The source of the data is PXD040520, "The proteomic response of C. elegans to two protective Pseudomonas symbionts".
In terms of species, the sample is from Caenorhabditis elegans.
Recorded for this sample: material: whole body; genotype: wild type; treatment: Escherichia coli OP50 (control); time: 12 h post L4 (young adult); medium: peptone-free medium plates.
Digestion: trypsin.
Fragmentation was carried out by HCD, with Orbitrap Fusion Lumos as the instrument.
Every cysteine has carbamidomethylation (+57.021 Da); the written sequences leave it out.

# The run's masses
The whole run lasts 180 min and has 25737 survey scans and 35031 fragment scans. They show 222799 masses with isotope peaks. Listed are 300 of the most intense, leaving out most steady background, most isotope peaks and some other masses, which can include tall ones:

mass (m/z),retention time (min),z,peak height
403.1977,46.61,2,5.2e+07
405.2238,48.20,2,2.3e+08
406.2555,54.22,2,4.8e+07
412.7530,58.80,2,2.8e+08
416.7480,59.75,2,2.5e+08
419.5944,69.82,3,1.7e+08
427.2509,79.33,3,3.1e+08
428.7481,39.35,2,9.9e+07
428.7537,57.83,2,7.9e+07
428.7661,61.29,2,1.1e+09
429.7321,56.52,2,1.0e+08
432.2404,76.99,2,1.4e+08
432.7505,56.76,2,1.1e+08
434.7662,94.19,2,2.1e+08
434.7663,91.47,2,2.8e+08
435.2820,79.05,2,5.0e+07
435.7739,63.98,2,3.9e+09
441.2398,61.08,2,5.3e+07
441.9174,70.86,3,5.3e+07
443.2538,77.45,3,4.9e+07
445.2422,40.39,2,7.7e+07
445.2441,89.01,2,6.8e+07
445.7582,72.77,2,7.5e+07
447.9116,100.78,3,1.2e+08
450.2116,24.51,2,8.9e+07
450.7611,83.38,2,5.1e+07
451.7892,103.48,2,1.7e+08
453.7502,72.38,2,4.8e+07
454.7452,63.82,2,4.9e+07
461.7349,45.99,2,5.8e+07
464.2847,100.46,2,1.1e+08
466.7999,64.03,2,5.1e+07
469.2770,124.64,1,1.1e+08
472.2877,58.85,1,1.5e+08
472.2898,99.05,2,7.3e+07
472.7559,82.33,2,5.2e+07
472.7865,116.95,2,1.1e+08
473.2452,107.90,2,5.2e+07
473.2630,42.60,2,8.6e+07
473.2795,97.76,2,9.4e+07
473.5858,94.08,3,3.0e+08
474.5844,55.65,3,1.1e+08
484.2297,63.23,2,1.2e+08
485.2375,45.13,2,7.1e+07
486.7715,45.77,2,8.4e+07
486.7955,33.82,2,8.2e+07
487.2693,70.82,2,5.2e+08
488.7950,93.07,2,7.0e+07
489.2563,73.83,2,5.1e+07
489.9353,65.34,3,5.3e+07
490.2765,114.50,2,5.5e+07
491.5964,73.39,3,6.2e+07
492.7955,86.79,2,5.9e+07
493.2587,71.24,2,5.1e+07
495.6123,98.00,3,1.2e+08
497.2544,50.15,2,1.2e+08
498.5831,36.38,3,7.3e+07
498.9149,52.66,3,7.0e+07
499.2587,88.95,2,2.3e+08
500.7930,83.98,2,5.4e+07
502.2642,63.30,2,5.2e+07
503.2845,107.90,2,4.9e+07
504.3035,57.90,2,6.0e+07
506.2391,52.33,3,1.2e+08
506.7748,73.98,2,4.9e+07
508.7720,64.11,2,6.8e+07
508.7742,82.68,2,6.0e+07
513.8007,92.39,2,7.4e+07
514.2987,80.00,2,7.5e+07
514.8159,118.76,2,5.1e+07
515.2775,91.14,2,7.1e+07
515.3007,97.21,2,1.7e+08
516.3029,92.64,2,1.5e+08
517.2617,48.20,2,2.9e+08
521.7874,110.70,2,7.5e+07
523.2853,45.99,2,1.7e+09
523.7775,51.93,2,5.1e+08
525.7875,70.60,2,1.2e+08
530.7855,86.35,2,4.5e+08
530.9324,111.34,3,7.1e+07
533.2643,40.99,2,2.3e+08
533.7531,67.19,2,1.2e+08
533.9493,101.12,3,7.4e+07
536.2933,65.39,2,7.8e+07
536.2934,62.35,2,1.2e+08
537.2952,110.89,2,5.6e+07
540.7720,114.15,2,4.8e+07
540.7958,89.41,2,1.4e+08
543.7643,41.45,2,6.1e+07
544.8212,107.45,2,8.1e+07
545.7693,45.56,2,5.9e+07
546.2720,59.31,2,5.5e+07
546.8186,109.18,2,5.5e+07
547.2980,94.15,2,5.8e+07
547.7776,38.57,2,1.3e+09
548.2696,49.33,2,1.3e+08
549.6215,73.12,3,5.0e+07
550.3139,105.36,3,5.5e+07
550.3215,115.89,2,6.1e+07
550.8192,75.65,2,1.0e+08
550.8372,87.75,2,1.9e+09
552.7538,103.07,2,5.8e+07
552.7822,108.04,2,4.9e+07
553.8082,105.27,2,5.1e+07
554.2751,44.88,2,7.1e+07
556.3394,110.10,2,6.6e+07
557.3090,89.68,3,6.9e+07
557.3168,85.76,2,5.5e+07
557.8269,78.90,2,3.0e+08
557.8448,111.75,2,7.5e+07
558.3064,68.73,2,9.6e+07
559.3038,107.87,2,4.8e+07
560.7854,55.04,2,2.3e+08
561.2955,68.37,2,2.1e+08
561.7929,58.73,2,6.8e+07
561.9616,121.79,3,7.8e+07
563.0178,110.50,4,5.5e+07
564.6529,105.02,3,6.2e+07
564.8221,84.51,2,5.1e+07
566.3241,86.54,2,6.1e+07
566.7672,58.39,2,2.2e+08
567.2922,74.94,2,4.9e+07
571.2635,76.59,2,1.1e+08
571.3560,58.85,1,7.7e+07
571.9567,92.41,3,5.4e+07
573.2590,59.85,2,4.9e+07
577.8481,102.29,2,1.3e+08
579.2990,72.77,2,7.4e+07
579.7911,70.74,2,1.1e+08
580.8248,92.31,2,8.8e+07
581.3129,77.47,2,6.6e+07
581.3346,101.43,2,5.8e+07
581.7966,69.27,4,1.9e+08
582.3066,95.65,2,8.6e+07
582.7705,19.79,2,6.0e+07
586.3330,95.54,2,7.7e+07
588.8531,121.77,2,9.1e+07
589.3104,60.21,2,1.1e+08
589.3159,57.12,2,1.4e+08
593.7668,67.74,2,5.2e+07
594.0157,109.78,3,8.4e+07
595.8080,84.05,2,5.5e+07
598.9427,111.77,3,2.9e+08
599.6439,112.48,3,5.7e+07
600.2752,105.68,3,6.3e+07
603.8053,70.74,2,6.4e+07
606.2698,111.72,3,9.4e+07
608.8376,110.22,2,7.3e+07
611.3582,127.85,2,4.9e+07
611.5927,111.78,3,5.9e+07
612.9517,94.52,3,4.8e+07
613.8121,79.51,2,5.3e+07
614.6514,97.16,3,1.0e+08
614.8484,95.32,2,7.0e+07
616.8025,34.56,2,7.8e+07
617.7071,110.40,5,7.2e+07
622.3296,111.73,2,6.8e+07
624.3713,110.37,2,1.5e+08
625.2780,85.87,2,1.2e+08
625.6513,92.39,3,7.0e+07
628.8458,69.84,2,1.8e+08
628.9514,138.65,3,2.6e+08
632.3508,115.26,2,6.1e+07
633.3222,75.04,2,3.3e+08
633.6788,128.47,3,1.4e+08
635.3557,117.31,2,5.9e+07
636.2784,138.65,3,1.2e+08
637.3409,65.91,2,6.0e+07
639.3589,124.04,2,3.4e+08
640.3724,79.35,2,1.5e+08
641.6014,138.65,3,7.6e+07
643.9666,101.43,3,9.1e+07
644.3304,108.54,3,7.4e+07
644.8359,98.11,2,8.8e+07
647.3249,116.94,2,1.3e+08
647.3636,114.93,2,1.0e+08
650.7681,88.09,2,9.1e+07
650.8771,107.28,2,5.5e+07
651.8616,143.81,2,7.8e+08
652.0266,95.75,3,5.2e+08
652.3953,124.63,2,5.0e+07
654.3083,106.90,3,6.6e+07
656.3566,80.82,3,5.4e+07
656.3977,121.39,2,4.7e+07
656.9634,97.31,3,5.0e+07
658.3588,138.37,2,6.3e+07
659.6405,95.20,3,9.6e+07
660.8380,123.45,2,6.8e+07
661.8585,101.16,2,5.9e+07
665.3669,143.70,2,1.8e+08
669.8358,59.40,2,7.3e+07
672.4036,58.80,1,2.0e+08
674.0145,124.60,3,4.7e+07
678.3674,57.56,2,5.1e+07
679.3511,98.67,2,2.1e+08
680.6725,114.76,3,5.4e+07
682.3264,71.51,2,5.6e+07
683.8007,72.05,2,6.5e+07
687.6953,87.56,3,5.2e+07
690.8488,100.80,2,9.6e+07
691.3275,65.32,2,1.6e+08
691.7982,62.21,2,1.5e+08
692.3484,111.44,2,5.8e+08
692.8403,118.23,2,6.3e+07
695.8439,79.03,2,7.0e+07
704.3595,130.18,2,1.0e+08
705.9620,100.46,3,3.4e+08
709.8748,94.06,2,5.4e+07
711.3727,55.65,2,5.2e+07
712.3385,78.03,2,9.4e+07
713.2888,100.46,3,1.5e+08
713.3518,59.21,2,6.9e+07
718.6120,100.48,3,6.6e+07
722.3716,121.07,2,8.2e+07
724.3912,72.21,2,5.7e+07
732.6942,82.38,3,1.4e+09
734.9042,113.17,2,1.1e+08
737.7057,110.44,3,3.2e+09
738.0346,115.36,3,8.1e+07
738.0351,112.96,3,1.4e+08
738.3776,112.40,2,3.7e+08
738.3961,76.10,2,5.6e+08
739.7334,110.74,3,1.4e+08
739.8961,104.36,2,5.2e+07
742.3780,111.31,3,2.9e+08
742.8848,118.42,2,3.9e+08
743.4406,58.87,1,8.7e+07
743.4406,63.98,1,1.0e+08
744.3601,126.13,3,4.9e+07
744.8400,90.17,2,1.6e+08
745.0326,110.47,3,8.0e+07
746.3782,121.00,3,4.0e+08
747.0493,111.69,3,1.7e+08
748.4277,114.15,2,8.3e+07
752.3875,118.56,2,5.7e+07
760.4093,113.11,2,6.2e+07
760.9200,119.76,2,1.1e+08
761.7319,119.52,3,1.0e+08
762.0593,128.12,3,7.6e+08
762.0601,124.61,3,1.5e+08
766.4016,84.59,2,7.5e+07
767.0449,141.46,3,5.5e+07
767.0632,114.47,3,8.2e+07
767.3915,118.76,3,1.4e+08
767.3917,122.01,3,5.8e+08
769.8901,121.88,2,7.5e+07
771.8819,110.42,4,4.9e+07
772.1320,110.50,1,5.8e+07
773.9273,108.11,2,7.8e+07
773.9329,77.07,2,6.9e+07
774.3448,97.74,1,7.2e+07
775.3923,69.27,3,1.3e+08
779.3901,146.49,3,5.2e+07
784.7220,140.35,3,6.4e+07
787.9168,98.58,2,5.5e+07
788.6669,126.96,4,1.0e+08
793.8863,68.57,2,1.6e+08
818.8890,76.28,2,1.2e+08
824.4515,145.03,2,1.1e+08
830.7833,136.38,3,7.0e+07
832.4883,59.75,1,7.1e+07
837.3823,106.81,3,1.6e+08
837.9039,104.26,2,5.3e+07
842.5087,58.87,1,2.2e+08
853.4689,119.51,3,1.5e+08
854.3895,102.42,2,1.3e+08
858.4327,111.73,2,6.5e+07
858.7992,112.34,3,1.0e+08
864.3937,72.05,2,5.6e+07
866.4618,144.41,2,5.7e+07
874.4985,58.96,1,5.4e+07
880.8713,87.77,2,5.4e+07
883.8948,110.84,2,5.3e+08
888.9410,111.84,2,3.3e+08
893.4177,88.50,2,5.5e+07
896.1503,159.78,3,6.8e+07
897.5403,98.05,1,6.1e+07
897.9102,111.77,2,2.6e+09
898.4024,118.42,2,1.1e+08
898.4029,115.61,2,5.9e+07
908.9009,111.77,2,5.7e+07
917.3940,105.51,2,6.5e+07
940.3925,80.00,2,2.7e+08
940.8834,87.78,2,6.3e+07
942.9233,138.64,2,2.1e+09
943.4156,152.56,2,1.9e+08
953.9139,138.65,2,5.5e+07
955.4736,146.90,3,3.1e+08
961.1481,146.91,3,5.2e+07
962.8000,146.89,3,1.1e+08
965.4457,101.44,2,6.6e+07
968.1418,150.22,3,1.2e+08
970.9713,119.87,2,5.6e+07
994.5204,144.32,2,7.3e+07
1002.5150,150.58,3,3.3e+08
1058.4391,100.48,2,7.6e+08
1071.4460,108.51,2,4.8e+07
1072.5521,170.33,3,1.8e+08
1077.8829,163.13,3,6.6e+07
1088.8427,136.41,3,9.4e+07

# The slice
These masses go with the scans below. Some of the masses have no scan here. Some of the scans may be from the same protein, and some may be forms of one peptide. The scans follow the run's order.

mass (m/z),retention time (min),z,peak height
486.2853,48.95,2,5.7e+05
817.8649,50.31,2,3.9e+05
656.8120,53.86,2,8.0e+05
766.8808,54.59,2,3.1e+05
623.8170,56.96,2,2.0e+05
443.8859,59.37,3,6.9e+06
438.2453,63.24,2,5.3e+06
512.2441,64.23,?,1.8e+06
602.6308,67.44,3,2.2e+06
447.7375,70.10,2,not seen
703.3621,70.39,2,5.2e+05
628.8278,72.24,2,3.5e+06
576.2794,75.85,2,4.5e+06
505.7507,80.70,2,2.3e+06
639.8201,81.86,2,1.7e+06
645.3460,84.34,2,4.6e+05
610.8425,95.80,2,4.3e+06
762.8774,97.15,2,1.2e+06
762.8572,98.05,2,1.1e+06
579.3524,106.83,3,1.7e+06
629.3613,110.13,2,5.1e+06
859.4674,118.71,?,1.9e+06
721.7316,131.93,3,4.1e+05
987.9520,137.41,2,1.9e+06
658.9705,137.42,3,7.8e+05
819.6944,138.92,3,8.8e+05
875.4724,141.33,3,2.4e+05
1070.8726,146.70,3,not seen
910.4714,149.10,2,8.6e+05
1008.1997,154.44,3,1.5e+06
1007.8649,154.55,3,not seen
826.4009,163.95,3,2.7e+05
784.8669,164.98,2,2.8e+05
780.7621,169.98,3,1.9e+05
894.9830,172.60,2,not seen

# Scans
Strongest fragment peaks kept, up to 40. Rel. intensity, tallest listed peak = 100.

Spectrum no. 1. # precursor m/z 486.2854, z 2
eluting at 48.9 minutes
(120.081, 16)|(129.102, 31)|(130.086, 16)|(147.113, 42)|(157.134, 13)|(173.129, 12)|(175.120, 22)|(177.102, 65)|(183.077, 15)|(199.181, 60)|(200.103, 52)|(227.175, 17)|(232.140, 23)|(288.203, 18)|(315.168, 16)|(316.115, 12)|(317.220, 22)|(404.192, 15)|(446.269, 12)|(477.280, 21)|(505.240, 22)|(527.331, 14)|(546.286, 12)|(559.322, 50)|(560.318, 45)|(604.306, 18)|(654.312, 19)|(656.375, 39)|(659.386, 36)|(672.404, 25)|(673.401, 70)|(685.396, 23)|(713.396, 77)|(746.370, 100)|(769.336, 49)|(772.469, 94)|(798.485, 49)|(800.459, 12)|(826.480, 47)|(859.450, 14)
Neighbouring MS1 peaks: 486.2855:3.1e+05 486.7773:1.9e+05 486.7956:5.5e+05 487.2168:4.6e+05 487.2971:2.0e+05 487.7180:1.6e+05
Hits:
- QAIVNSAIR (near certain)
Annotated peaks: 772.469 y7 | 200.103 b2 | 826.480 y8-NH3 | 560.318 y5 | 659.386 y6 | 175.120 y1 | 477.280 p-H2O^2 | 288.203 y2 | 183.077 b2-NH3 | 446.269 y4

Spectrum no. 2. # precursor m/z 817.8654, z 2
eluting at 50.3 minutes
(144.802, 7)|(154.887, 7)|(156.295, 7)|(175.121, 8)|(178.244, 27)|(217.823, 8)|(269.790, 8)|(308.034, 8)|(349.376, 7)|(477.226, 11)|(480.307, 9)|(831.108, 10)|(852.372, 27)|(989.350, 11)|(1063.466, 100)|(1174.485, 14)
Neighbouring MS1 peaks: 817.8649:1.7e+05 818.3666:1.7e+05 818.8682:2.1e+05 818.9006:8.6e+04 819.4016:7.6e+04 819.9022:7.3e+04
Hits:
- VNTEQPNPDYAACR (very likely)
Annotated peaks: 1063.466 y9 | 852.372 y7 | 1174.485 y10-NH3 | 477.226 y4 | 175.121 y1

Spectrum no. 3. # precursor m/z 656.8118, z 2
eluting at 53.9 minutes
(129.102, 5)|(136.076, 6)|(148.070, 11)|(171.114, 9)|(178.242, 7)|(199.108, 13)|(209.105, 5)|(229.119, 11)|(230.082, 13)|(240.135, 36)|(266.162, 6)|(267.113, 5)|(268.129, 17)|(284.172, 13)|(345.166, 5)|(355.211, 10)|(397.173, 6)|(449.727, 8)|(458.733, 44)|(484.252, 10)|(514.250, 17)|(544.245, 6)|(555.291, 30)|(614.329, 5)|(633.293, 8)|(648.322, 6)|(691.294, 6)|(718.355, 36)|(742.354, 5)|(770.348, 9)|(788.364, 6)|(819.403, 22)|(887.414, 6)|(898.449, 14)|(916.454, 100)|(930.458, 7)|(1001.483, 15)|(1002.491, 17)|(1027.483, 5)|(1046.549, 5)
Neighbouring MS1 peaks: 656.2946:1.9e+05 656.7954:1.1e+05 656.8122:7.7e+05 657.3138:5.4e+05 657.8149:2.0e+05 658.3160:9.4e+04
Hits:
- [Gln->pyro-Glu]-QGVEPTYAEAHK (near certain)
Annotated peaks: 916.454 y8 | 458.733 y8^2 | 718.355 y6 | 240.135 a3 | 555.291 y5 | 819.403 y7 | 268.129 b3 | 514.250 y9-H2O^2 | 898.449 y8-H2O | 284.172 y2 | 199.108 internal PT | 229.119 internal VE | 355.211 y3 | 484.252 y4 | 171.114 internal PT-CO | 449.727 y8-H2O^2 | 633.293 internal PTYAEA | 397.173 b4 | 136.076 imm Y | 266.162 y2-H2O | 1027.483 y9-H2O | 129.102 y1-H2O | 209.105 internal AH

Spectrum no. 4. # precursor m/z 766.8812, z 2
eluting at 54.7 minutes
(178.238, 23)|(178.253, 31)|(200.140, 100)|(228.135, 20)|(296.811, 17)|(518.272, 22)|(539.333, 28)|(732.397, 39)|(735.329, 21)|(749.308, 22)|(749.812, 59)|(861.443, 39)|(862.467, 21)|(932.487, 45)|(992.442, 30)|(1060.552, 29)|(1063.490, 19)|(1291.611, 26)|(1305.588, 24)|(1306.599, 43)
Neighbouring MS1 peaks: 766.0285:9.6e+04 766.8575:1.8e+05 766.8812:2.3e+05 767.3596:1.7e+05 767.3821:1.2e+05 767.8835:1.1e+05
Hits:
- IETEQAETLSQQR (very likely)
Annotated peaks: 932.487 y8 | 732.397 y6 | 861.443 y7 | 1060.552 y9 | 518.272 y4

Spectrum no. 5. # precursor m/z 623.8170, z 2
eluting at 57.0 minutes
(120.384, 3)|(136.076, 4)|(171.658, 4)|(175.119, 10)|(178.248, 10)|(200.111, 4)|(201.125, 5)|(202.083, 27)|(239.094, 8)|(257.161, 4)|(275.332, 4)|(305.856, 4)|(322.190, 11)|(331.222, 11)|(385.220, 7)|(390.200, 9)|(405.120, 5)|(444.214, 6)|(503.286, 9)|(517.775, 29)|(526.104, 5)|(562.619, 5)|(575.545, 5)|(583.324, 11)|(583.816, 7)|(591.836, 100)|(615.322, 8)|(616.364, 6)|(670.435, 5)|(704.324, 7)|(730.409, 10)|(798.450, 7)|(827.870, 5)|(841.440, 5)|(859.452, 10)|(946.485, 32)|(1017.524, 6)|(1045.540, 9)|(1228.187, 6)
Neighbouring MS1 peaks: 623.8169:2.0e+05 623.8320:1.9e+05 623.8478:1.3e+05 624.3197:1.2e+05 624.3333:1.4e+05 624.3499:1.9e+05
Hits:
- SNVSENLINEK (near certain)
Annotated peaks: 946.485 y8 | 202.083 b2 | 859.452 y7 | 730.409 y6 | 1045.540 y9 | 390.200 y3 | 503.286 y4 | 616.364 y5 | 841.440 y7-H2O

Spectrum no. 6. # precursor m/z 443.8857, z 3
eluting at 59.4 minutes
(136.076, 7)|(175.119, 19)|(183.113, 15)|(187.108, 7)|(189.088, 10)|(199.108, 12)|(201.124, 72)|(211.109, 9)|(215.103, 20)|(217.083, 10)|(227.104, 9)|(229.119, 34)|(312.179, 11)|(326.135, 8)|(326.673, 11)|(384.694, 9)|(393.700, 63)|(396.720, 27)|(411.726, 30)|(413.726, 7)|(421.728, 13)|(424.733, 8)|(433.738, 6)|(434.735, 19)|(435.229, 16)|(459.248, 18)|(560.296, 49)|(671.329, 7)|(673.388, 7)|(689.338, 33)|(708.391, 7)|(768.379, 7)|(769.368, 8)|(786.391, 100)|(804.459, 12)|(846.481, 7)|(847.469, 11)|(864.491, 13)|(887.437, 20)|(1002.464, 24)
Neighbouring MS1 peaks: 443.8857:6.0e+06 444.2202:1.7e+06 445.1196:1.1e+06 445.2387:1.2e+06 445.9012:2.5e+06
Hits:
- VEVDTPETFHR (near certain)
Annotated peaks: 786.391 y6 | 201.124 a2 | 393.700 y6^2 | 560.296 y4 | 229.119 b2 | 689.338 y5 | 1002.464 y8 | 887.437 y7 | 215.103 internal VD | 175.119 y1 | 459.248 y3 | 199.108 internal TP | 312.179 y2 | 189.088 internal DT-CO | 217.083 internal DT | 384.694 y6-H2O^2 | 211.109 b2-H2O | 227.104 internal PE | 769.368 y6-NH3 | 187.108 internal VD-CO | 671.329 y5-H2O | 768.379 y6-H2O

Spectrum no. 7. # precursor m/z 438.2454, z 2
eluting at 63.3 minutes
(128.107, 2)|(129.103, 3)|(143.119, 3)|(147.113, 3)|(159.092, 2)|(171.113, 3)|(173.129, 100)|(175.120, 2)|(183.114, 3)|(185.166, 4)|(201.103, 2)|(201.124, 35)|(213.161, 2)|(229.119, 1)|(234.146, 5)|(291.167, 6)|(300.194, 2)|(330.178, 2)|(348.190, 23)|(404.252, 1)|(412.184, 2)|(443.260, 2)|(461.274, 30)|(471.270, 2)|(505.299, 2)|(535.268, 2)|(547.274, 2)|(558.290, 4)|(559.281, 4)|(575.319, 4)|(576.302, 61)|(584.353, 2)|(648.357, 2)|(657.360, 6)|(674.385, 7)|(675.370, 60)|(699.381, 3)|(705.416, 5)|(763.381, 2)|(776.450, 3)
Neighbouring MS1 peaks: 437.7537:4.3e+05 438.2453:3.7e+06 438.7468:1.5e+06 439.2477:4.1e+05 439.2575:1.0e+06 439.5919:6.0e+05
Hits:
- TVVNVDTK (toss-up)
Annotated peaks: 173.129 a2 | 576.302 y5 | 675.370 y6 | 201.124 b2 | 657.360 y6-H2O | 559.281 y5-NH3 | 558.290 y5-H2O | 129.103 y1-H2O | 147.113 y1 | 183.114 b2-H2O | 300.194 b3

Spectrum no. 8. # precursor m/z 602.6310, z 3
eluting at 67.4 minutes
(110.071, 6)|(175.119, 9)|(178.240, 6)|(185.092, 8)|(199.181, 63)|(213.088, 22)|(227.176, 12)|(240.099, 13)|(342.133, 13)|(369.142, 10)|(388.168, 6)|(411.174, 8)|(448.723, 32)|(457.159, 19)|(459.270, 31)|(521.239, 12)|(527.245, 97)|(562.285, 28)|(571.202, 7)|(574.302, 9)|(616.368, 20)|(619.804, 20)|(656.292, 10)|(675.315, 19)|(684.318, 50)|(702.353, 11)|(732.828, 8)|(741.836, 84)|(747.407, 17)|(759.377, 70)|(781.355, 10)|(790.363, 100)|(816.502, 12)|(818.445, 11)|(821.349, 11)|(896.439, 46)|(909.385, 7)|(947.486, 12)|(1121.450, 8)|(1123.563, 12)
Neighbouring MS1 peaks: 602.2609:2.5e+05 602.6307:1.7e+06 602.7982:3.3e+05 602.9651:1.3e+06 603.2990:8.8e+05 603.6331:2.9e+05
Hits:
- LIPDEDGGIHGQDGNIR (near certain)
Annotated peaks: 790.363 y15^2 | 527.245 y15^3 | 741.836 y14^2 | 759.377 y7 | 199.181 a2 | 684.318 y13^2 | 896.439 y8 | 448.723 y8^2 | 459.270 y4 | 562.285 y11^2 | 213.088 internal PD | 619.804 y12^2 | 675.315 y13-H2O^2 | 457.159 internal PDED | 342.133 internal PDE | 1123.563 y11 | 227.176 b2 | 702.353 y6 | 781.355 y15-H2O^2 | 175.119 y1 | 574.302 y5 | 185.092 internal PD-CO | 732.828 y14-H2O^2 | 571.202 internal PDEDGG | 110.071 imm H

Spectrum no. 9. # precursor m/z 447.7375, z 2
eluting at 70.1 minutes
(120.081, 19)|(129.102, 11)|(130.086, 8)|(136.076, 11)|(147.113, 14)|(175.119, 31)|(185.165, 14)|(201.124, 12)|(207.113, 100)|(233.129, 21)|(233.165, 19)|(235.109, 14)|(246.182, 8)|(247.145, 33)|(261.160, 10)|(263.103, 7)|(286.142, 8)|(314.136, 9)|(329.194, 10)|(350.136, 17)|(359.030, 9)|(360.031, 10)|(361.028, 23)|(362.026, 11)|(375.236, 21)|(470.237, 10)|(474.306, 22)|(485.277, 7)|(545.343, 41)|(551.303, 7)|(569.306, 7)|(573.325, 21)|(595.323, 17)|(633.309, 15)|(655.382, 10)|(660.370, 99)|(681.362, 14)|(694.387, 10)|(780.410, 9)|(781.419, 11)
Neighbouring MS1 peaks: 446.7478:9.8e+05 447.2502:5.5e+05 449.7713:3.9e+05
Hits:
- SFDAVISR (near certain)
Annotated peaks: 207.113 a2 | 660.370 y6 | 545.343 y5 | 175.119 y1 | 474.306 y4 | 375.236 y3 | 120.081 imm F | 350.136 b3 | 235.109 b2 | 201.124 internal IS | 286.142 internal DAV | 263.103 internal FD

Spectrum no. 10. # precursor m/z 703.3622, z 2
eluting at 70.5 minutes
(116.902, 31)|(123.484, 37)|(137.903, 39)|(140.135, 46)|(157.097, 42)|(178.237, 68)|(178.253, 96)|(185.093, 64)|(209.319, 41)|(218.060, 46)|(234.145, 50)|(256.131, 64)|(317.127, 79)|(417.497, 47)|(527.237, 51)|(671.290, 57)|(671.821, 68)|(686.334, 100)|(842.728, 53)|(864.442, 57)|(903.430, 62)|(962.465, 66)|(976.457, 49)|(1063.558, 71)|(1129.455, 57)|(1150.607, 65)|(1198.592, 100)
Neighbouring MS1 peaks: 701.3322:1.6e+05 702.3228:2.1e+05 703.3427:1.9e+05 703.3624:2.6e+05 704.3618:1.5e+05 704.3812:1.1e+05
Hits:
- SPASSLNSSVLESK (very likely)
Annotated peaks: 1063.558 y10 | 1150.607 y11 | 185.093 b2 | 256.131 b3 | 234.145 y2 | 157.097 a2

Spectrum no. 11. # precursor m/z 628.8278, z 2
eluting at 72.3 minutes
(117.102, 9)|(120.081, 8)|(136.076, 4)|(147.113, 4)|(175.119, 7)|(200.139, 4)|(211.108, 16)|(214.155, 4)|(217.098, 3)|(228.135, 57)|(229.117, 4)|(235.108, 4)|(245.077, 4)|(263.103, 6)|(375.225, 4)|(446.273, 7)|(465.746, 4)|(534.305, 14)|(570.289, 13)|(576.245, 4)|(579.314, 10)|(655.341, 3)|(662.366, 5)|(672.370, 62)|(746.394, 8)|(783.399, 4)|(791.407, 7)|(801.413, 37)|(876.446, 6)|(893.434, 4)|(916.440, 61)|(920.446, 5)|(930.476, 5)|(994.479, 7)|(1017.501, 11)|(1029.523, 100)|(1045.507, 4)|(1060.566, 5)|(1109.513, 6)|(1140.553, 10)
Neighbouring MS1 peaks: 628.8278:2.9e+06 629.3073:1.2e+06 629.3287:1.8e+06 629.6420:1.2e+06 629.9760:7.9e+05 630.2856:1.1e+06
Hits:
- VQIDEPESAIR (near certain)
Annotated peaks: 1029.523 y9 | 672.370 y6 | 916.440 y8 | 228.135 b2 | 801.413 y7 | 211.108 b2-NH3 | 570.289 y10-H2O^2 | 1140.553 y10-NH3 | 175.119 y1 | 446.273 y4 | 783.399 y7-H2O | 229.117 internal ID | 245.077 internal DE | 200.139 a2 | 655.341 y6-NH3

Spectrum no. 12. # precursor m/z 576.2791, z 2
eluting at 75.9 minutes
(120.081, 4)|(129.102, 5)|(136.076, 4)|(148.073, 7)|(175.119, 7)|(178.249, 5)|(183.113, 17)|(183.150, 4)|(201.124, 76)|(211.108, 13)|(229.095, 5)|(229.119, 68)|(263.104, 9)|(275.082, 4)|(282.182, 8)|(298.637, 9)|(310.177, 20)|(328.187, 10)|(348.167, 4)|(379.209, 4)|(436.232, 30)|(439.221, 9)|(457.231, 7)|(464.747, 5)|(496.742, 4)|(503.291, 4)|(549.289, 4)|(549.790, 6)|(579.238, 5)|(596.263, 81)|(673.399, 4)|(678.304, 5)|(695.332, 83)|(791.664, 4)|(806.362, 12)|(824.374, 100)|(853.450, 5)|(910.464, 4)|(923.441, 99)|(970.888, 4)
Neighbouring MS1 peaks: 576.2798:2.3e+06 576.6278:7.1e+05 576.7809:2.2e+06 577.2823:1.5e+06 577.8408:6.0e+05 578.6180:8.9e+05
Hits:
- EVVEVCGGFR (near certain)
Annotated peaks: 824.374 y7 | 923.441 y8 | 695.332 y6 | 596.263 y5 | 201.124 a2 | 229.119 b2 | 436.232 y4 | 310.177 b3-H2O | 211.108 b2-H2O | 806.362 y7-H2O | 328.187 b3 | 439.221 b4-H2O | 298.637 y5^2 | 175.119 y1 | 457.231 b4 | 579.238 y5-NH3 | 678.304 y6-NH3 | 120.081 imm F | 348.167 y6^2 | 379.209 y3 | 275.082 internal CGG

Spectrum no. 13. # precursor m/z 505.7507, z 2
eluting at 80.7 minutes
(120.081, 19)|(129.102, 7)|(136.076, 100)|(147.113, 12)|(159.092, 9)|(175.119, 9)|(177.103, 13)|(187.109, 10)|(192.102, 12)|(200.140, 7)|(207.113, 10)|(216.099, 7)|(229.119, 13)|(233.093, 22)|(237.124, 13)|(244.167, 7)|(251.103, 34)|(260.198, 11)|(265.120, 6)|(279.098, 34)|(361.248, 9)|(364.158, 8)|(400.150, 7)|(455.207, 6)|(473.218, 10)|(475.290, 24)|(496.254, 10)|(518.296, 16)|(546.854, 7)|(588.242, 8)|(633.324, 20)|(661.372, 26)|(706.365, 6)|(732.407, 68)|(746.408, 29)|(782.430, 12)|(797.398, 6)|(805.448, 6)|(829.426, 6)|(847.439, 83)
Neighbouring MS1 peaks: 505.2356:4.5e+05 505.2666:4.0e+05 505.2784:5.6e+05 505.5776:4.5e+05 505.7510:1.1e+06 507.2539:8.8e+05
Hits:
- YDAWNTLK (near certain)
Annotated peaks: 136.076 imm Y | 847.439 y7 | 732.407 y6 | 279.098 b2 | 251.103 a2 | 661.372 y5 | 475.290 y4 | 147.113 y1 | 260.198 y2 | 473.218 internal AWNT | 159.092 imm W | 361.248 y3 | 129.102 y1-H2O | 216.099 internal NT | 829.426 y7-H2O

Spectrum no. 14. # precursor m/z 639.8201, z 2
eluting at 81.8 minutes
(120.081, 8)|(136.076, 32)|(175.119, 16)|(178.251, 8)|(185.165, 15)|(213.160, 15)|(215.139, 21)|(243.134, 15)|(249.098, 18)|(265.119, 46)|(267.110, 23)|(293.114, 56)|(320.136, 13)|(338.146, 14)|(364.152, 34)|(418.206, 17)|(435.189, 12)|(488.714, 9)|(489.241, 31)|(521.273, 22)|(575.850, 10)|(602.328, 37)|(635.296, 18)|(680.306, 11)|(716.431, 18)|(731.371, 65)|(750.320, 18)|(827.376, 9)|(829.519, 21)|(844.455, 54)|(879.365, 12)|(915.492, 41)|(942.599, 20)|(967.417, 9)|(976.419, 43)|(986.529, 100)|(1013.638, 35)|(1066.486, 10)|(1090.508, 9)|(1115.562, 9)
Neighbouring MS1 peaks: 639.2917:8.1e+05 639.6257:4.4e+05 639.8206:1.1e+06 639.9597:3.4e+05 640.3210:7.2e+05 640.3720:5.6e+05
Hits:
- YEAALEIAGGER (near certain)
Annotated peaks: 986.529 y10 | 731.371 y7 | 293.114 b2 | 844.455 y8 | 265.119 a2 | 915.492 y9 | 602.328 y6 | 364.152 b3 | 136.076 imm Y | 489.241 y5 | 215.139 internal LE-CO | 418.206 y4 | 175.119 y1 | 243.134 internal LE | 435.189 b4 | 1115.562 y11
Probable co-eluting peptide: EHALLAQTLGVK [z=2] - 267.110 b2 | 338.146 b3 | 716.431 y7 | 829.519 y8 | 942.599 y9 | 1013.638 y10

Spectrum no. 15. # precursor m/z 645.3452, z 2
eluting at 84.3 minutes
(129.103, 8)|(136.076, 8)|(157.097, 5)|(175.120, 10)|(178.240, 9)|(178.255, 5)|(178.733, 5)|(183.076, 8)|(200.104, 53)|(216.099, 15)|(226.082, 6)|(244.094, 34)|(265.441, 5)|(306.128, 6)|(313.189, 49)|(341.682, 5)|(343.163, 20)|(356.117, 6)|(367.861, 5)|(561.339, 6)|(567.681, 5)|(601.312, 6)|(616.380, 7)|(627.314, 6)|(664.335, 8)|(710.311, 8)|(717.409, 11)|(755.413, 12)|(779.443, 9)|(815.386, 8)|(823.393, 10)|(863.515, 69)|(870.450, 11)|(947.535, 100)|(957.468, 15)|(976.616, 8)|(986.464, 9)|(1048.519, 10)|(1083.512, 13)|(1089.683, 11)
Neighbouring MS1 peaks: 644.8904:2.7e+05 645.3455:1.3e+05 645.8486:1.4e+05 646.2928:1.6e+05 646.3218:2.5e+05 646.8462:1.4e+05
Hits:
- NEVPAYVLQTR (likely)
Annotated peaks: 947.535 y8 | 244.094 b2 | 343.163 b3 | 216.099 a2 | 175.120 y1 | 779.443 y6 | 136.076 imm Y | 616.380 y5 | 226.082 b2-H2O

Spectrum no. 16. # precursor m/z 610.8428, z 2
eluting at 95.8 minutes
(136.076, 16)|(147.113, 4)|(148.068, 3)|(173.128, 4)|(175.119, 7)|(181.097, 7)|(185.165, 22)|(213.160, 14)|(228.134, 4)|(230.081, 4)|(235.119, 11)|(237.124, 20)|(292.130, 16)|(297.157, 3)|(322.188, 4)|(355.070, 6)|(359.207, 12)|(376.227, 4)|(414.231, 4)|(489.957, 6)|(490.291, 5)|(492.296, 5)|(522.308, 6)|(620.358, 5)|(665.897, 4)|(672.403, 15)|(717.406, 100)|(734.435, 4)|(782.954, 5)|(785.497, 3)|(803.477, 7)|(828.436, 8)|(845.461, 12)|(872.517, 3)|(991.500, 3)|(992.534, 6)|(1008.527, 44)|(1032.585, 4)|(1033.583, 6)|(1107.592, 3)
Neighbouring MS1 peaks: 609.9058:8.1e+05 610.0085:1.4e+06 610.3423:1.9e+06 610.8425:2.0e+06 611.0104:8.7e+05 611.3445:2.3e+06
Hits:
- LVYQPQAVFR (near certain)
Annotated peaks: 717.406 y6 | 1008.527 y8 | 185.165 a2 | 292.130 internal YQ | 136.076 imm Y | 213.160 b2 | 845.461 y7 | 359.207 y6^2 | 828.436 y7-NH3 | 175.119 y1 | 620.358 y5 | 492.296 y4 | 322.188 y2 | 376.227 b3 | 297.157 internal PQA | 991.500 y8-NH3 | 1107.592 y9

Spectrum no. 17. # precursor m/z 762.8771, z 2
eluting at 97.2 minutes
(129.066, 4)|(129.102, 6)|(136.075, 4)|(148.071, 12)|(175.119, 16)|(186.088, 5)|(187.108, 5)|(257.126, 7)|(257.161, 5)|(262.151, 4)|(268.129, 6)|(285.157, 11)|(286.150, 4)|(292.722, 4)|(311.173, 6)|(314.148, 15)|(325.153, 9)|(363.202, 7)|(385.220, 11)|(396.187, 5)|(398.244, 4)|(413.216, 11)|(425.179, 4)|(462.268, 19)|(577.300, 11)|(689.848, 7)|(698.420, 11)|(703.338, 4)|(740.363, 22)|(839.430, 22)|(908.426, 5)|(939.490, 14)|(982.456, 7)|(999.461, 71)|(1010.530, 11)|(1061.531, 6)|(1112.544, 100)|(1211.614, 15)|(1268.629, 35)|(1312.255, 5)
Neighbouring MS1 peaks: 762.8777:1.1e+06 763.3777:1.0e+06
Hits:
- GAQGVICVYDVTSR (near certain)
Annotated peaks: 1112.544 y9 | 999.461 y8 | 1268.629 y11 | 740.363 y6 | 839.430 y7 | 462.268 y4 | 175.119 y1 | 314.148 b4 | 1211.614 y10 | 285.157 internal QGV | 413.216 b5 | 385.220 a5 | 577.300 y5 | 689.848 y12-H2O^2 | 363.202 y3 | 257.126 b3 | 396.187 b5-NH3 | 186.088 internal QG | 262.151 y2 | 398.244 internal QGVI | 136.075 imm Y | 286.150 a4 | 129.066 b2

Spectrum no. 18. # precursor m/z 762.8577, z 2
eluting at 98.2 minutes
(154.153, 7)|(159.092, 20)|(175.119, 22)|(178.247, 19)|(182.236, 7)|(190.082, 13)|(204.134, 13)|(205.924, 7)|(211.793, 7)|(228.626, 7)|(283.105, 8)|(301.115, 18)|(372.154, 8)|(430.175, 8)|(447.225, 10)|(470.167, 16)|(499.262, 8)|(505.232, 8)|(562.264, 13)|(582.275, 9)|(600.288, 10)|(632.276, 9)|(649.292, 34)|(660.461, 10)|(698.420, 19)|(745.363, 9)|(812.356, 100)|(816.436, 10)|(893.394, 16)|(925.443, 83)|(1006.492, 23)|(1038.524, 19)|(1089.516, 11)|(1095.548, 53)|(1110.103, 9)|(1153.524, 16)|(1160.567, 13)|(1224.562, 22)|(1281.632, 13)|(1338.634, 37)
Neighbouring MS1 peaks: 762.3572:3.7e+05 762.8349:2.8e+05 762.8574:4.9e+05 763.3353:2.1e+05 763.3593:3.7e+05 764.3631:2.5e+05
Hits:
- WGGEGLIYSGSQDR (near certain)
Annotated peaks: 812.356 y7 | 925.443 y8 | 1095.548 y10 | 1338.634 y13 | 649.292 y6 | 175.119 y1 | 159.092 imm W | 1038.524 y9 | 301.115 internal GGEG | 562.264 y5 | 1281.632 y12 | 1089.516 b11-H2O | 600.288 b6 | 632.276 y6-NH3 | 582.275 b6-H2O | 430.175 b4 | 505.232 y4

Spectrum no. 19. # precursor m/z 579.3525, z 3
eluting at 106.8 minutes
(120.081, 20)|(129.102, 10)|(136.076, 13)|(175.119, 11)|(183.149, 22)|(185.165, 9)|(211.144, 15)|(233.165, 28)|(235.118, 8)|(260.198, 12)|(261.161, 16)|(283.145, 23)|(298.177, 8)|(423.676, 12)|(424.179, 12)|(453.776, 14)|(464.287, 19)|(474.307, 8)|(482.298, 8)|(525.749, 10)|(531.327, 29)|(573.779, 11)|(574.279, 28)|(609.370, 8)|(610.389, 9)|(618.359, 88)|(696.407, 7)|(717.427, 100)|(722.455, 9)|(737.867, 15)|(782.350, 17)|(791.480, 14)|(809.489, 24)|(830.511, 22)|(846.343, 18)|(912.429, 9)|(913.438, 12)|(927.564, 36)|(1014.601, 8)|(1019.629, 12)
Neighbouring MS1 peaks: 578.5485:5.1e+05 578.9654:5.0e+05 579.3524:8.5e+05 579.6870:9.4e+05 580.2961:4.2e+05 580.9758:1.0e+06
Hits:
- AQKPALLSPIVSGSVLR (near certain)
Annotated peaks: 717.427 y7 | 618.359 y6 | 927.564 y9 | 531.327 y5 | 809.489 b8 | 830.511 y8 | 183.149 internal PI-CO | 464.287 y9^2 | 211.144 internal PI | 791.480 b8-H2O | 453.776 b9^2 | 1019.629 b10 | 175.119 y1 | 722.455 b7 | 482.298 internal PALLS | 609.370 b6 | 298.177 internal LSP | 1014.601 y10 | 474.307 y4

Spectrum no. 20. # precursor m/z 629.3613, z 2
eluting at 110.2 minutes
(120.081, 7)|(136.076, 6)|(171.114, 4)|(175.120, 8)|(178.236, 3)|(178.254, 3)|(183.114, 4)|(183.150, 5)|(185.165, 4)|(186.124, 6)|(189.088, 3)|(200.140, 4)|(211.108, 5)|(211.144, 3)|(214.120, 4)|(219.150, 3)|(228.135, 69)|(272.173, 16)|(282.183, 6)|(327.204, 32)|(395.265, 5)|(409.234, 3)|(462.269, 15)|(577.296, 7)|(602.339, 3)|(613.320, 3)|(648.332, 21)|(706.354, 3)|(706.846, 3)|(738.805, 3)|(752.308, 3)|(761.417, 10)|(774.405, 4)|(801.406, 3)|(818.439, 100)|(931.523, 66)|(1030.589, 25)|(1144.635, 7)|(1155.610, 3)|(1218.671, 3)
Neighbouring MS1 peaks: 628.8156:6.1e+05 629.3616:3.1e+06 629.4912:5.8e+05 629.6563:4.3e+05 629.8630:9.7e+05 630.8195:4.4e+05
Hits:
- INVIGLADSTVR (near certain)
Annotated peaks: 818.439 y8 | 228.135 b2 | 931.523 y9 | 327.204 b3 | 1030.589 y10 | 648.332 y6 | 462.269 y4 | 761.417 y7 | 175.120 y1 | 1144.635 y11 | 577.296 y5 | 186.124 internal NV-CO | 211.108 b2-NH3 | 171.114 internal IG | 200.140 a2 | 214.120 internal NV | 801.406 y8-NH3 | 189.088 internal ST

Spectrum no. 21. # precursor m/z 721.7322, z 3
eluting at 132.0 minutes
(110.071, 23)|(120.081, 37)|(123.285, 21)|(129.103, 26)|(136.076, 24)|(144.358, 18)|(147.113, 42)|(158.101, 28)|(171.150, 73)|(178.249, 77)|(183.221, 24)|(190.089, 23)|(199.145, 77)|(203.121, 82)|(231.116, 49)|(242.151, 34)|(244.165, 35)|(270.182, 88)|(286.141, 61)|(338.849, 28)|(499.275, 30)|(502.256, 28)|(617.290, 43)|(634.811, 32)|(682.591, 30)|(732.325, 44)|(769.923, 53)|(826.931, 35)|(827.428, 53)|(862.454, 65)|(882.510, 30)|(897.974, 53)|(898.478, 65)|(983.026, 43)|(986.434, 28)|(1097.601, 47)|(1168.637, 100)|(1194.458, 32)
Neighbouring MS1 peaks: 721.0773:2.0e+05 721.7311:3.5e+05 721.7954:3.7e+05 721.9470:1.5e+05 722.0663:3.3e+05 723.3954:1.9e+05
Hits:
- VVAVAAGGPSSVASQFAEIFKK (very likely)
Annotated peaks: 1168.637 y10 | 270.182 b3 | 199.145 b2 | 171.150 a2 | 898.478 y18^2 iso1 | 862.454 y17^2 | 827.428 y16^2 iso1 | 897.974 y18^2 | 769.923 y14^2 | 1097.601 y9 | 983.026 y20^2 | 147.113 y1 | 120.081 imm F | 826.931 y16^2 | 242.151 internal AVA | 882.510 y7 | 129.103 y1-H2O

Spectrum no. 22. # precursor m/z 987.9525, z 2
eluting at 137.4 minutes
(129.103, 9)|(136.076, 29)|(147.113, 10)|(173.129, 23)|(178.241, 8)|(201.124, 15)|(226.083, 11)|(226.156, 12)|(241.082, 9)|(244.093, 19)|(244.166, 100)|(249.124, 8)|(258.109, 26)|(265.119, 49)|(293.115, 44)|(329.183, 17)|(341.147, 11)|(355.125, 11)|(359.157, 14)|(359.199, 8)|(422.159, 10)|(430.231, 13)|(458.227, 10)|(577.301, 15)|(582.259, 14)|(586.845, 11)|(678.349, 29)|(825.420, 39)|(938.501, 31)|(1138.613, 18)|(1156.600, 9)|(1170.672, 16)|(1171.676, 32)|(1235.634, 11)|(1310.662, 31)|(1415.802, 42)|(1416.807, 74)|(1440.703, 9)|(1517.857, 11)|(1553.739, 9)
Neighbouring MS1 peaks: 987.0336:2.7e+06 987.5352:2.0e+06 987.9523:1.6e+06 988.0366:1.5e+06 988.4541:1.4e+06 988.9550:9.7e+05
Hits:
- YEENEGDSIIFTFADPK (near certain)
Annotated peaks: 244.166 y2 | 265.119 a2 | 293.115 b2 | 825.420 y7 | 938.501 y8 | 1310.662 y12 | 136.076 imm Y | 678.349 y6 | 173.129 internal SI-CO | 244.093 internal EN | 1138.613 y10 | 201.124 internal SI | 577.301 y5 | 430.231 y4 | 226.156 y2-H2O | 226.083 internal EN-H2O | 1235.634 y11-H2O | 422.159 b3 | 147.113 y1 | 1553.739 y14 | 129.103 y1-H2O | 249.124 internal FT | 359.199 y3

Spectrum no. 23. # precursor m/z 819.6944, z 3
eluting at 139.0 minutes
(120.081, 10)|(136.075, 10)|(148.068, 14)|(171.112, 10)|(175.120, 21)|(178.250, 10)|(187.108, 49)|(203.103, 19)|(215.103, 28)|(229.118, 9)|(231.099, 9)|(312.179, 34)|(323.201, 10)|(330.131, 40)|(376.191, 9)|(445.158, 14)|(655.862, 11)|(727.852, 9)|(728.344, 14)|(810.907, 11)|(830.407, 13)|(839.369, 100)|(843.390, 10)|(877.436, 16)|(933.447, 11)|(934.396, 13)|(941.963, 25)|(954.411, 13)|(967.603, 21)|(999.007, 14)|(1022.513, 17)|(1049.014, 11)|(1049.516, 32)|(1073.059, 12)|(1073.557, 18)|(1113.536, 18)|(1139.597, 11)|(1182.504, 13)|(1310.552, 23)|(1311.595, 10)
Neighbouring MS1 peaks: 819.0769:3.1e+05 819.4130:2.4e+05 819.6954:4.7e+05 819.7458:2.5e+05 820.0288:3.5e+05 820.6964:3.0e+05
Hits:
- DVDFIGEEEIQDLDPEDADHR (very likely)
Annotated peaks: 839.369 y7 | 187.108 a2 | 330.131 b3 | 312.179 y2 | 215.103 b2 | 1310.552 y11 | 175.120 y1 | 445.158 internal GEEE | 1182.504 y10 | 934.396 y16^2 | 120.081 imm F | 171.112 internal IG | 229.118 internal DL

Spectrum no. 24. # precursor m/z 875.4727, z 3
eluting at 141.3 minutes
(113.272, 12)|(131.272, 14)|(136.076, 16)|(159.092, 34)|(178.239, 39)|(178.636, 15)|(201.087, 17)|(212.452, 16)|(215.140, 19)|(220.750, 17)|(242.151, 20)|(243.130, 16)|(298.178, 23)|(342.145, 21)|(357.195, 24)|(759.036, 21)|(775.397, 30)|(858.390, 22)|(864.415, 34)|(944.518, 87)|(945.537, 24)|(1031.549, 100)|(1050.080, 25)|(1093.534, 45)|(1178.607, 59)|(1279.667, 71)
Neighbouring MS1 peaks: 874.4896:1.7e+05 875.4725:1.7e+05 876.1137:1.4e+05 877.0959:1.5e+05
Hits: no peptide assigned

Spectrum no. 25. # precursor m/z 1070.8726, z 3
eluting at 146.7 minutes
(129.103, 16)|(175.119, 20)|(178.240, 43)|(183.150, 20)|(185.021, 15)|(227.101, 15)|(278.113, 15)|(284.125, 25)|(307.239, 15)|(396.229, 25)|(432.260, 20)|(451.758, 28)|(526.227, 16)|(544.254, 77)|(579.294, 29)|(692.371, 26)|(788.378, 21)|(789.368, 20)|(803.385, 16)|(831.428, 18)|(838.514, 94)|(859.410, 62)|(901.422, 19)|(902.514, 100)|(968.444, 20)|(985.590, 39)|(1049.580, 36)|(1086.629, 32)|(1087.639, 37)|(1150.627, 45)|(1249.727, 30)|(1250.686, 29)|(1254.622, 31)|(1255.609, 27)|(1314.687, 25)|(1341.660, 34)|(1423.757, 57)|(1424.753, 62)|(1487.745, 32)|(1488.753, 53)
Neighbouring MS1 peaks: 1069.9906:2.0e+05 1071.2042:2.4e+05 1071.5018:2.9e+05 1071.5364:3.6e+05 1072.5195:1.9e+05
Hits:
- ASFHTPFAPLGQSPEGVSSYTFPLIM[Oxidation]GSLR (very likely)
Annotated peaks: 902.514 y8 | 838.514 y8-CH4SO | 544.254 b5 | 1424.753 y13-CH4SO iso1 | 859.410 b8 | 1423.757 y13-CH4SO | 1488.753 y13 iso1 | 1150.627 y10 | 1087.639 y10-CH4SO iso1 | 1049.580 y9 | 1341.660 b13 | 1487.745 y13 | 1086.629 y10-CH4SO | 1254.622 b12 | 579.294 y5 | 451.758 y8^2 | 692.371 y6 | 284.125 internal PEG | 788.378 b7 | 175.119 y1 | 432.260 y4 | 227.101 internal PE

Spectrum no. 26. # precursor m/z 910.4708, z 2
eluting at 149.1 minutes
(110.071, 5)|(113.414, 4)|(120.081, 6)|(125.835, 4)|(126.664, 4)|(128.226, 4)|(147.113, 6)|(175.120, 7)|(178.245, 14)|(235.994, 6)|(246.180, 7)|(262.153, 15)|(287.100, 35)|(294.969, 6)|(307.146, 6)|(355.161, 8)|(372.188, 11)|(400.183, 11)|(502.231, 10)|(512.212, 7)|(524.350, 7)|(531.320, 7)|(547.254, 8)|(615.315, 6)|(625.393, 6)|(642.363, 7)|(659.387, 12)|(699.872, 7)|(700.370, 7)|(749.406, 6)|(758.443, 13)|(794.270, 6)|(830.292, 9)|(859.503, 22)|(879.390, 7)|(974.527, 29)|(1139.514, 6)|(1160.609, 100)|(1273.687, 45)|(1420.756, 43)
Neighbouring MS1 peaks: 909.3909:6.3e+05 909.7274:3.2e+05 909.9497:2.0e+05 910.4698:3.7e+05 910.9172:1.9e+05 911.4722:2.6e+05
Hits:
- DGNIFIWDTVQGTVVR (near certain)
Annotated peaks: 1160.609 y10 | 1273.687 y11 | 1420.756 y12 | 287.100 b3 | 974.527 y9 | 859.503 y8 | 758.443 y7 | 659.387 y6 | 372.188 a4 | 400.183 b4 | 502.231 internal WDTV | 547.254 b5 | 175.120 y1 | 642.363 y6-NH3 | 531.320 y5 | 120.081 imm F

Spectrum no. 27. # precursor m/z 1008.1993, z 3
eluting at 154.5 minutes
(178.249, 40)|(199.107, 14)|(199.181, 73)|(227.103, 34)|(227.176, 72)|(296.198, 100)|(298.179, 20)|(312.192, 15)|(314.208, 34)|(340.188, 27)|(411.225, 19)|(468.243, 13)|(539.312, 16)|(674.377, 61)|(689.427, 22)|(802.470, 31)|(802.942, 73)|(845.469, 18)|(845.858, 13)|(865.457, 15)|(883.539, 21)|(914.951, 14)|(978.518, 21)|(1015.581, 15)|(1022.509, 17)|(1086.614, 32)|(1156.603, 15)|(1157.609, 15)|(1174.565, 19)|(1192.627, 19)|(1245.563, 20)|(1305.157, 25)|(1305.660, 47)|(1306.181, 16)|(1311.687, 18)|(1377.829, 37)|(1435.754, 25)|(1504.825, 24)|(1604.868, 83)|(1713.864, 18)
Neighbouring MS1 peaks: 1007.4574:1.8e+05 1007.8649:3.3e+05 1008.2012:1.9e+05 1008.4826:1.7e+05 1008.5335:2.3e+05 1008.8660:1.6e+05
Hits:
- IISVPEIAGVSELYDWYANVKPTTEVK isolated at M+1 (very likely)
Annotated peaks: 296.198 b3-H2O | 199.181 a2 | 227.176 b2 | 674.377 y6 | 1305.660 y23^2 iso1 | 227.103 internal PE | 314.208 b3 | 1086.614 y10 | 802.470 y7 | 340.188 internal PEI | 1435.754 y12 | 1305.157 y23^2 | 883.539 y8-H2O | 411.225 internal PEIA | 1713.864 y14 | 1015.581 y9 | 199.107 internal PT | 468.243 internal PEIAG

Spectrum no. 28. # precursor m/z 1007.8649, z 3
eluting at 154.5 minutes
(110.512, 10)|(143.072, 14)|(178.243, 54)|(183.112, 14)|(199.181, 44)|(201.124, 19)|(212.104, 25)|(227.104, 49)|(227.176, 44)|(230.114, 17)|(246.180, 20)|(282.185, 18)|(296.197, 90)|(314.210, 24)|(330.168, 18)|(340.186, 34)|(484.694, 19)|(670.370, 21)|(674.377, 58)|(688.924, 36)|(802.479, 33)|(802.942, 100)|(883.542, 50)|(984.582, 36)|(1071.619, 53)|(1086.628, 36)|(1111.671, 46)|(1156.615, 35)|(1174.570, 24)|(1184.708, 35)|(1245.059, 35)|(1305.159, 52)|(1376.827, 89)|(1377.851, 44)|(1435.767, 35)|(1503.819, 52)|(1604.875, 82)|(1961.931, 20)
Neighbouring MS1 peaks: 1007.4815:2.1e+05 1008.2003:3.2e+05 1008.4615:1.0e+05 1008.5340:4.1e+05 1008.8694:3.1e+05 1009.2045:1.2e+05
Hits:
- IISVPEIAGVSELYDWYANVKPTTEVK (very likely)
Annotated peaks: 296.197 b3-H2O | 674.377 y6 | 1305.159 y23^2 | 883.542 y8-H2O | 199.181 a2 | 227.176 b2 | 1086.628 y10 | 1435.767 y12 | 340.186 internal PEI | 802.479 y7 | 314.210 b3 | 246.180 y2 | 330.168 internal SEL

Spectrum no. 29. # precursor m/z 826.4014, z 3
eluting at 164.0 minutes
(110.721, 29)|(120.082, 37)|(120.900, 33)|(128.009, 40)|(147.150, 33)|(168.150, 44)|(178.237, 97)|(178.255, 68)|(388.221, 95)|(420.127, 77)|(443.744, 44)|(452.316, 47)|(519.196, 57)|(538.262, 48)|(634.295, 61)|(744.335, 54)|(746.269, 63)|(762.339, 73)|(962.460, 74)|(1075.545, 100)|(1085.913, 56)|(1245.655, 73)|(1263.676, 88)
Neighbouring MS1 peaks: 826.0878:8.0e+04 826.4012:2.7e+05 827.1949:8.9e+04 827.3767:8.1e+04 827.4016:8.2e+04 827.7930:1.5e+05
Hits: none found

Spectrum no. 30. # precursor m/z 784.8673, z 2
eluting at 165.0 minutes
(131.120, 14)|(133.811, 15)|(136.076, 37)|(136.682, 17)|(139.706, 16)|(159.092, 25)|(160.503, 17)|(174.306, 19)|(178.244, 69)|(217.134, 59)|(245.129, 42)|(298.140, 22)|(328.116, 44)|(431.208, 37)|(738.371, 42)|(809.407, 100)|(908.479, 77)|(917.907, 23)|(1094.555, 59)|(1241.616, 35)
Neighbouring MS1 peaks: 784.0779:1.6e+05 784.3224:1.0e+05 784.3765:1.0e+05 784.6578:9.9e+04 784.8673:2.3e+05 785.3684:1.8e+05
Hits:
- DDPFWVAFEDSLK (very likely)
Annotated peaks: 809.407 y7 | 908.479 y8 | 1094.555 y9 | 217.134 internal PF-CO | 328.116 b3 | 245.129 internal PF | 738.371 y6 | 431.208 internal PFW | 1241.616 y10 | 159.092 imm W

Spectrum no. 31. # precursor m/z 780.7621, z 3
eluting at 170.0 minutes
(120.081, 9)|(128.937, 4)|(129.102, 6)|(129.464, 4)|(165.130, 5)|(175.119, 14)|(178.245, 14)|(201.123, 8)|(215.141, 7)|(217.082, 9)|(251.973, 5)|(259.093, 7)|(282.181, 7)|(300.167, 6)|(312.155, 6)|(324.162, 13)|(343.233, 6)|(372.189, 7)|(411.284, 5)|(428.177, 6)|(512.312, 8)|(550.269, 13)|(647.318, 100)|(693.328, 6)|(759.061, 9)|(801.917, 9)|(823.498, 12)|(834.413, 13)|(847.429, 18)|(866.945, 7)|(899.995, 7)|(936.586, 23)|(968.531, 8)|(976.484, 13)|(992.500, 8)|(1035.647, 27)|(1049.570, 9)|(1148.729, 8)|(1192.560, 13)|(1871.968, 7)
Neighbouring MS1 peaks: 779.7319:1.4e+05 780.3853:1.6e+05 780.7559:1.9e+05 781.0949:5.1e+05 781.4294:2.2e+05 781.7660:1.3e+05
Hits:
- LN[Deamidated]GLITPILVISEESLPPYDR (very likely)
Annotated peaks: 647.318 y5 | 1035.647 b10 | 936.586 b9 | 847.429 y7 | 175.119 y1 | 550.269 y4 | 1192.560 y10 | 324.162 y5^2 | 976.484 y8 | 823.498 b8 | 217.082 internal SE | 1148.729 b11 | 512.312 b5 | 201.123 a2 | 372.189 y6-NH3^2 | 259.093 internal EE | 215.141 internal IT

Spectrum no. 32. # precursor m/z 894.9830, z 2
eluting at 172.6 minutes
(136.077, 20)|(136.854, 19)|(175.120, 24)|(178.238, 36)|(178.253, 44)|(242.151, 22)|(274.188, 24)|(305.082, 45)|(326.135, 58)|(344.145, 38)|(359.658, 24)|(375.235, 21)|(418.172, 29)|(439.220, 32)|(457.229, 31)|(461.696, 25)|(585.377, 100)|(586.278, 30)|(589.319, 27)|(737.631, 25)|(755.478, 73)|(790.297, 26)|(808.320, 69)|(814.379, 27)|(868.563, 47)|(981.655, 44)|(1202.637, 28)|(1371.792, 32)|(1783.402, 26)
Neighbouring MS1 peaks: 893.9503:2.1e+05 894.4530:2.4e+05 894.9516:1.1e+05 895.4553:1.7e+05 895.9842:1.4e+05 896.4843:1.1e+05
Hits:
- [Acetyl]-M[Oxidation]DLENFLLGIPIVTR (near certain)
Annotated peaks: 585.377 y5 | 755.478 y7 | 808.320 b6 | 868.563 y8 | 305.082 b2 | 981.655 y9 | 1371.792 y12 | 418.172 b3 | 790.297 b6-H2O | 175.120 y1 | 375.235 y3

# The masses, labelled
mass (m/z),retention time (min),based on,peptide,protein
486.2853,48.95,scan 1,QAIVNSAIR,Serine/arginine repetitive matrix protein 2-like (G5EEX7)
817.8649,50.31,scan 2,VNTEQPNPDYAACR,C10C5.3
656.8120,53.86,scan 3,[Gln->pyro-Glu]-QGVEPTYAEAHK,rsp-1
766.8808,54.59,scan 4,IETEQAETLSQQR,dis-3
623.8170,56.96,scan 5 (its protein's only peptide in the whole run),SNVSENLINEK,tmem-135 (rests on one peptide)
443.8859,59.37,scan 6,VEVDTPETFHR,pqn-52
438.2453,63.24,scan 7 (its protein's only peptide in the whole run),TVVNVDTK (only a guess),"Plasma membrane proteolipid 3 (Q4W4Z6), if the peptide is right (rests on one peptide)"
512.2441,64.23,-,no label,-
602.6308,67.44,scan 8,LIPDEDGGIHGQDGNIR,cup-2
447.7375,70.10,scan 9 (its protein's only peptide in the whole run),SFDAVISR,twk-18 (rests on one peptide)
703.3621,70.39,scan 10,SPASSLNSSVLESK,Serine/arginine repetitive matrix protein 2-like (G5EEX7)
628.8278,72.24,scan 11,VQIDEPESAIR,aagr-3
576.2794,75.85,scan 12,EVVEVCGGFR,pqn-52
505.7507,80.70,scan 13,YDAWNTLK,ech-4
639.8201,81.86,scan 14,YEAALEIAGGER,gldi-1
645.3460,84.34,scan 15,NEVPAYVLQTR (uncertain),"pqn-52, if the peptide is right"
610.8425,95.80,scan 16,LVYQPQAVFR,gldi-1
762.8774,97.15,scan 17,GAQGVICVYDVTSR,rab-18
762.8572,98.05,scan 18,WGGEGLIYSGSQDR,gldi-1
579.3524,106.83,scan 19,AQKPALLSPIVSGSVLR,ccar-1
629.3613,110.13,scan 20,INVIGLADSTVR,aagr-3
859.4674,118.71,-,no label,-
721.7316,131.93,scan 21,VVAVAAGGPSSVASQFAEIFKK,Rieske domain-containing protein (Q19655)
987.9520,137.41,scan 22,YEENEGDSIIFTFADPK,pcn-1
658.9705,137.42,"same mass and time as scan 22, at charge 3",YEENEGDSIIFTFADPK,pcn-1
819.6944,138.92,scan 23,DVDFIGEEEIQDLDPEDADHR,ccar-1
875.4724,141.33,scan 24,no label,-
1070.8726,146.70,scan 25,ASFHTPFAPLGQSPEGVSSYTFPLIM[Oxidation]GSLR,ech-4
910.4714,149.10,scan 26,DGNIFIWDTVQGTVVR,gldi-1
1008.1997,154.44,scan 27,IISVPEIAGVSELYDWYANVKPTTEVK isolated at M+1,rpa-1
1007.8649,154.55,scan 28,IISVPEIAGVSELYDWYANVKPTTEVK,rpa-1
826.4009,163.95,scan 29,no label,-
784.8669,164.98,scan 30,DDPFWVAFEDSLK,C10C5.3
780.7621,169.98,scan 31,LN[Deamidated]GLITPILVISEESLPPYDR,Rieske domain-containing protein (Q19655)
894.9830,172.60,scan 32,[Acetyl]-M[Oxidation]DLENFLLGIPIVTR,cup-2

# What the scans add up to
- Scans 1 and 10: 2 peptides of Serine/arginine repetitive matrix protein 2-like (CELE_F49C12.15, G5EEX7). These scans cover residues 70-78 and 549-562 of its 869 residues.
- Scans 2 and 30: 2 peptides of N-acyl-aliphatic-L-amino acid amidohydrolase (C10C5.3, Q17898). These scans cover residues 17-30 and 316-328 of its 399 residues.
- Scans 6 and 12: 2 peptides of DUF1080 domain-containing protein (pqn-52, G4SL51). These scans cover residues 129-138 and 207-217 of its 544 residues. Scan 15 may belong here too.
- Scans 8 and 32: 2 peptides of Derlin-1 (cup-2, Q93561). These scans cover residues 1-15 and 207-223 of its 245 residues.
- Scans 11 and 20: 2 peptides of Glucosidase II subunit alpha (aagr-3, Q9U3F8). These scans cover residues 76-98 of its 910 residues.
- Scans 13 and 25: 2 peptides of Delta(3),Delta(2)-enoyl-CoA isomerase (ech-4, Q09603). These scans cover residues 79-86 and 257-286 of its 385 residues.
- Scans 14, 16, 18 and 26: 4 peptides of NLE domain-containing protein (gldi-1, Q9TYV3). These scans cover residues 81-90, 216-231, 245-258 and 320-331 of its 473 residues.
- Scans 19 and 23: 2 peptides of SAP domain-containing ribonucleoprotein (ccar-1, A0A0S4XR43). These scans cover residues 324-340 and 383-403 of its 1215 residues.
- Scans 21 and 31: 2 peptides of Rieske domain-containing protein (CELE_F20D6.11, Q19655). These scans cover residues 164-184 and 506-527 of its 549 residues.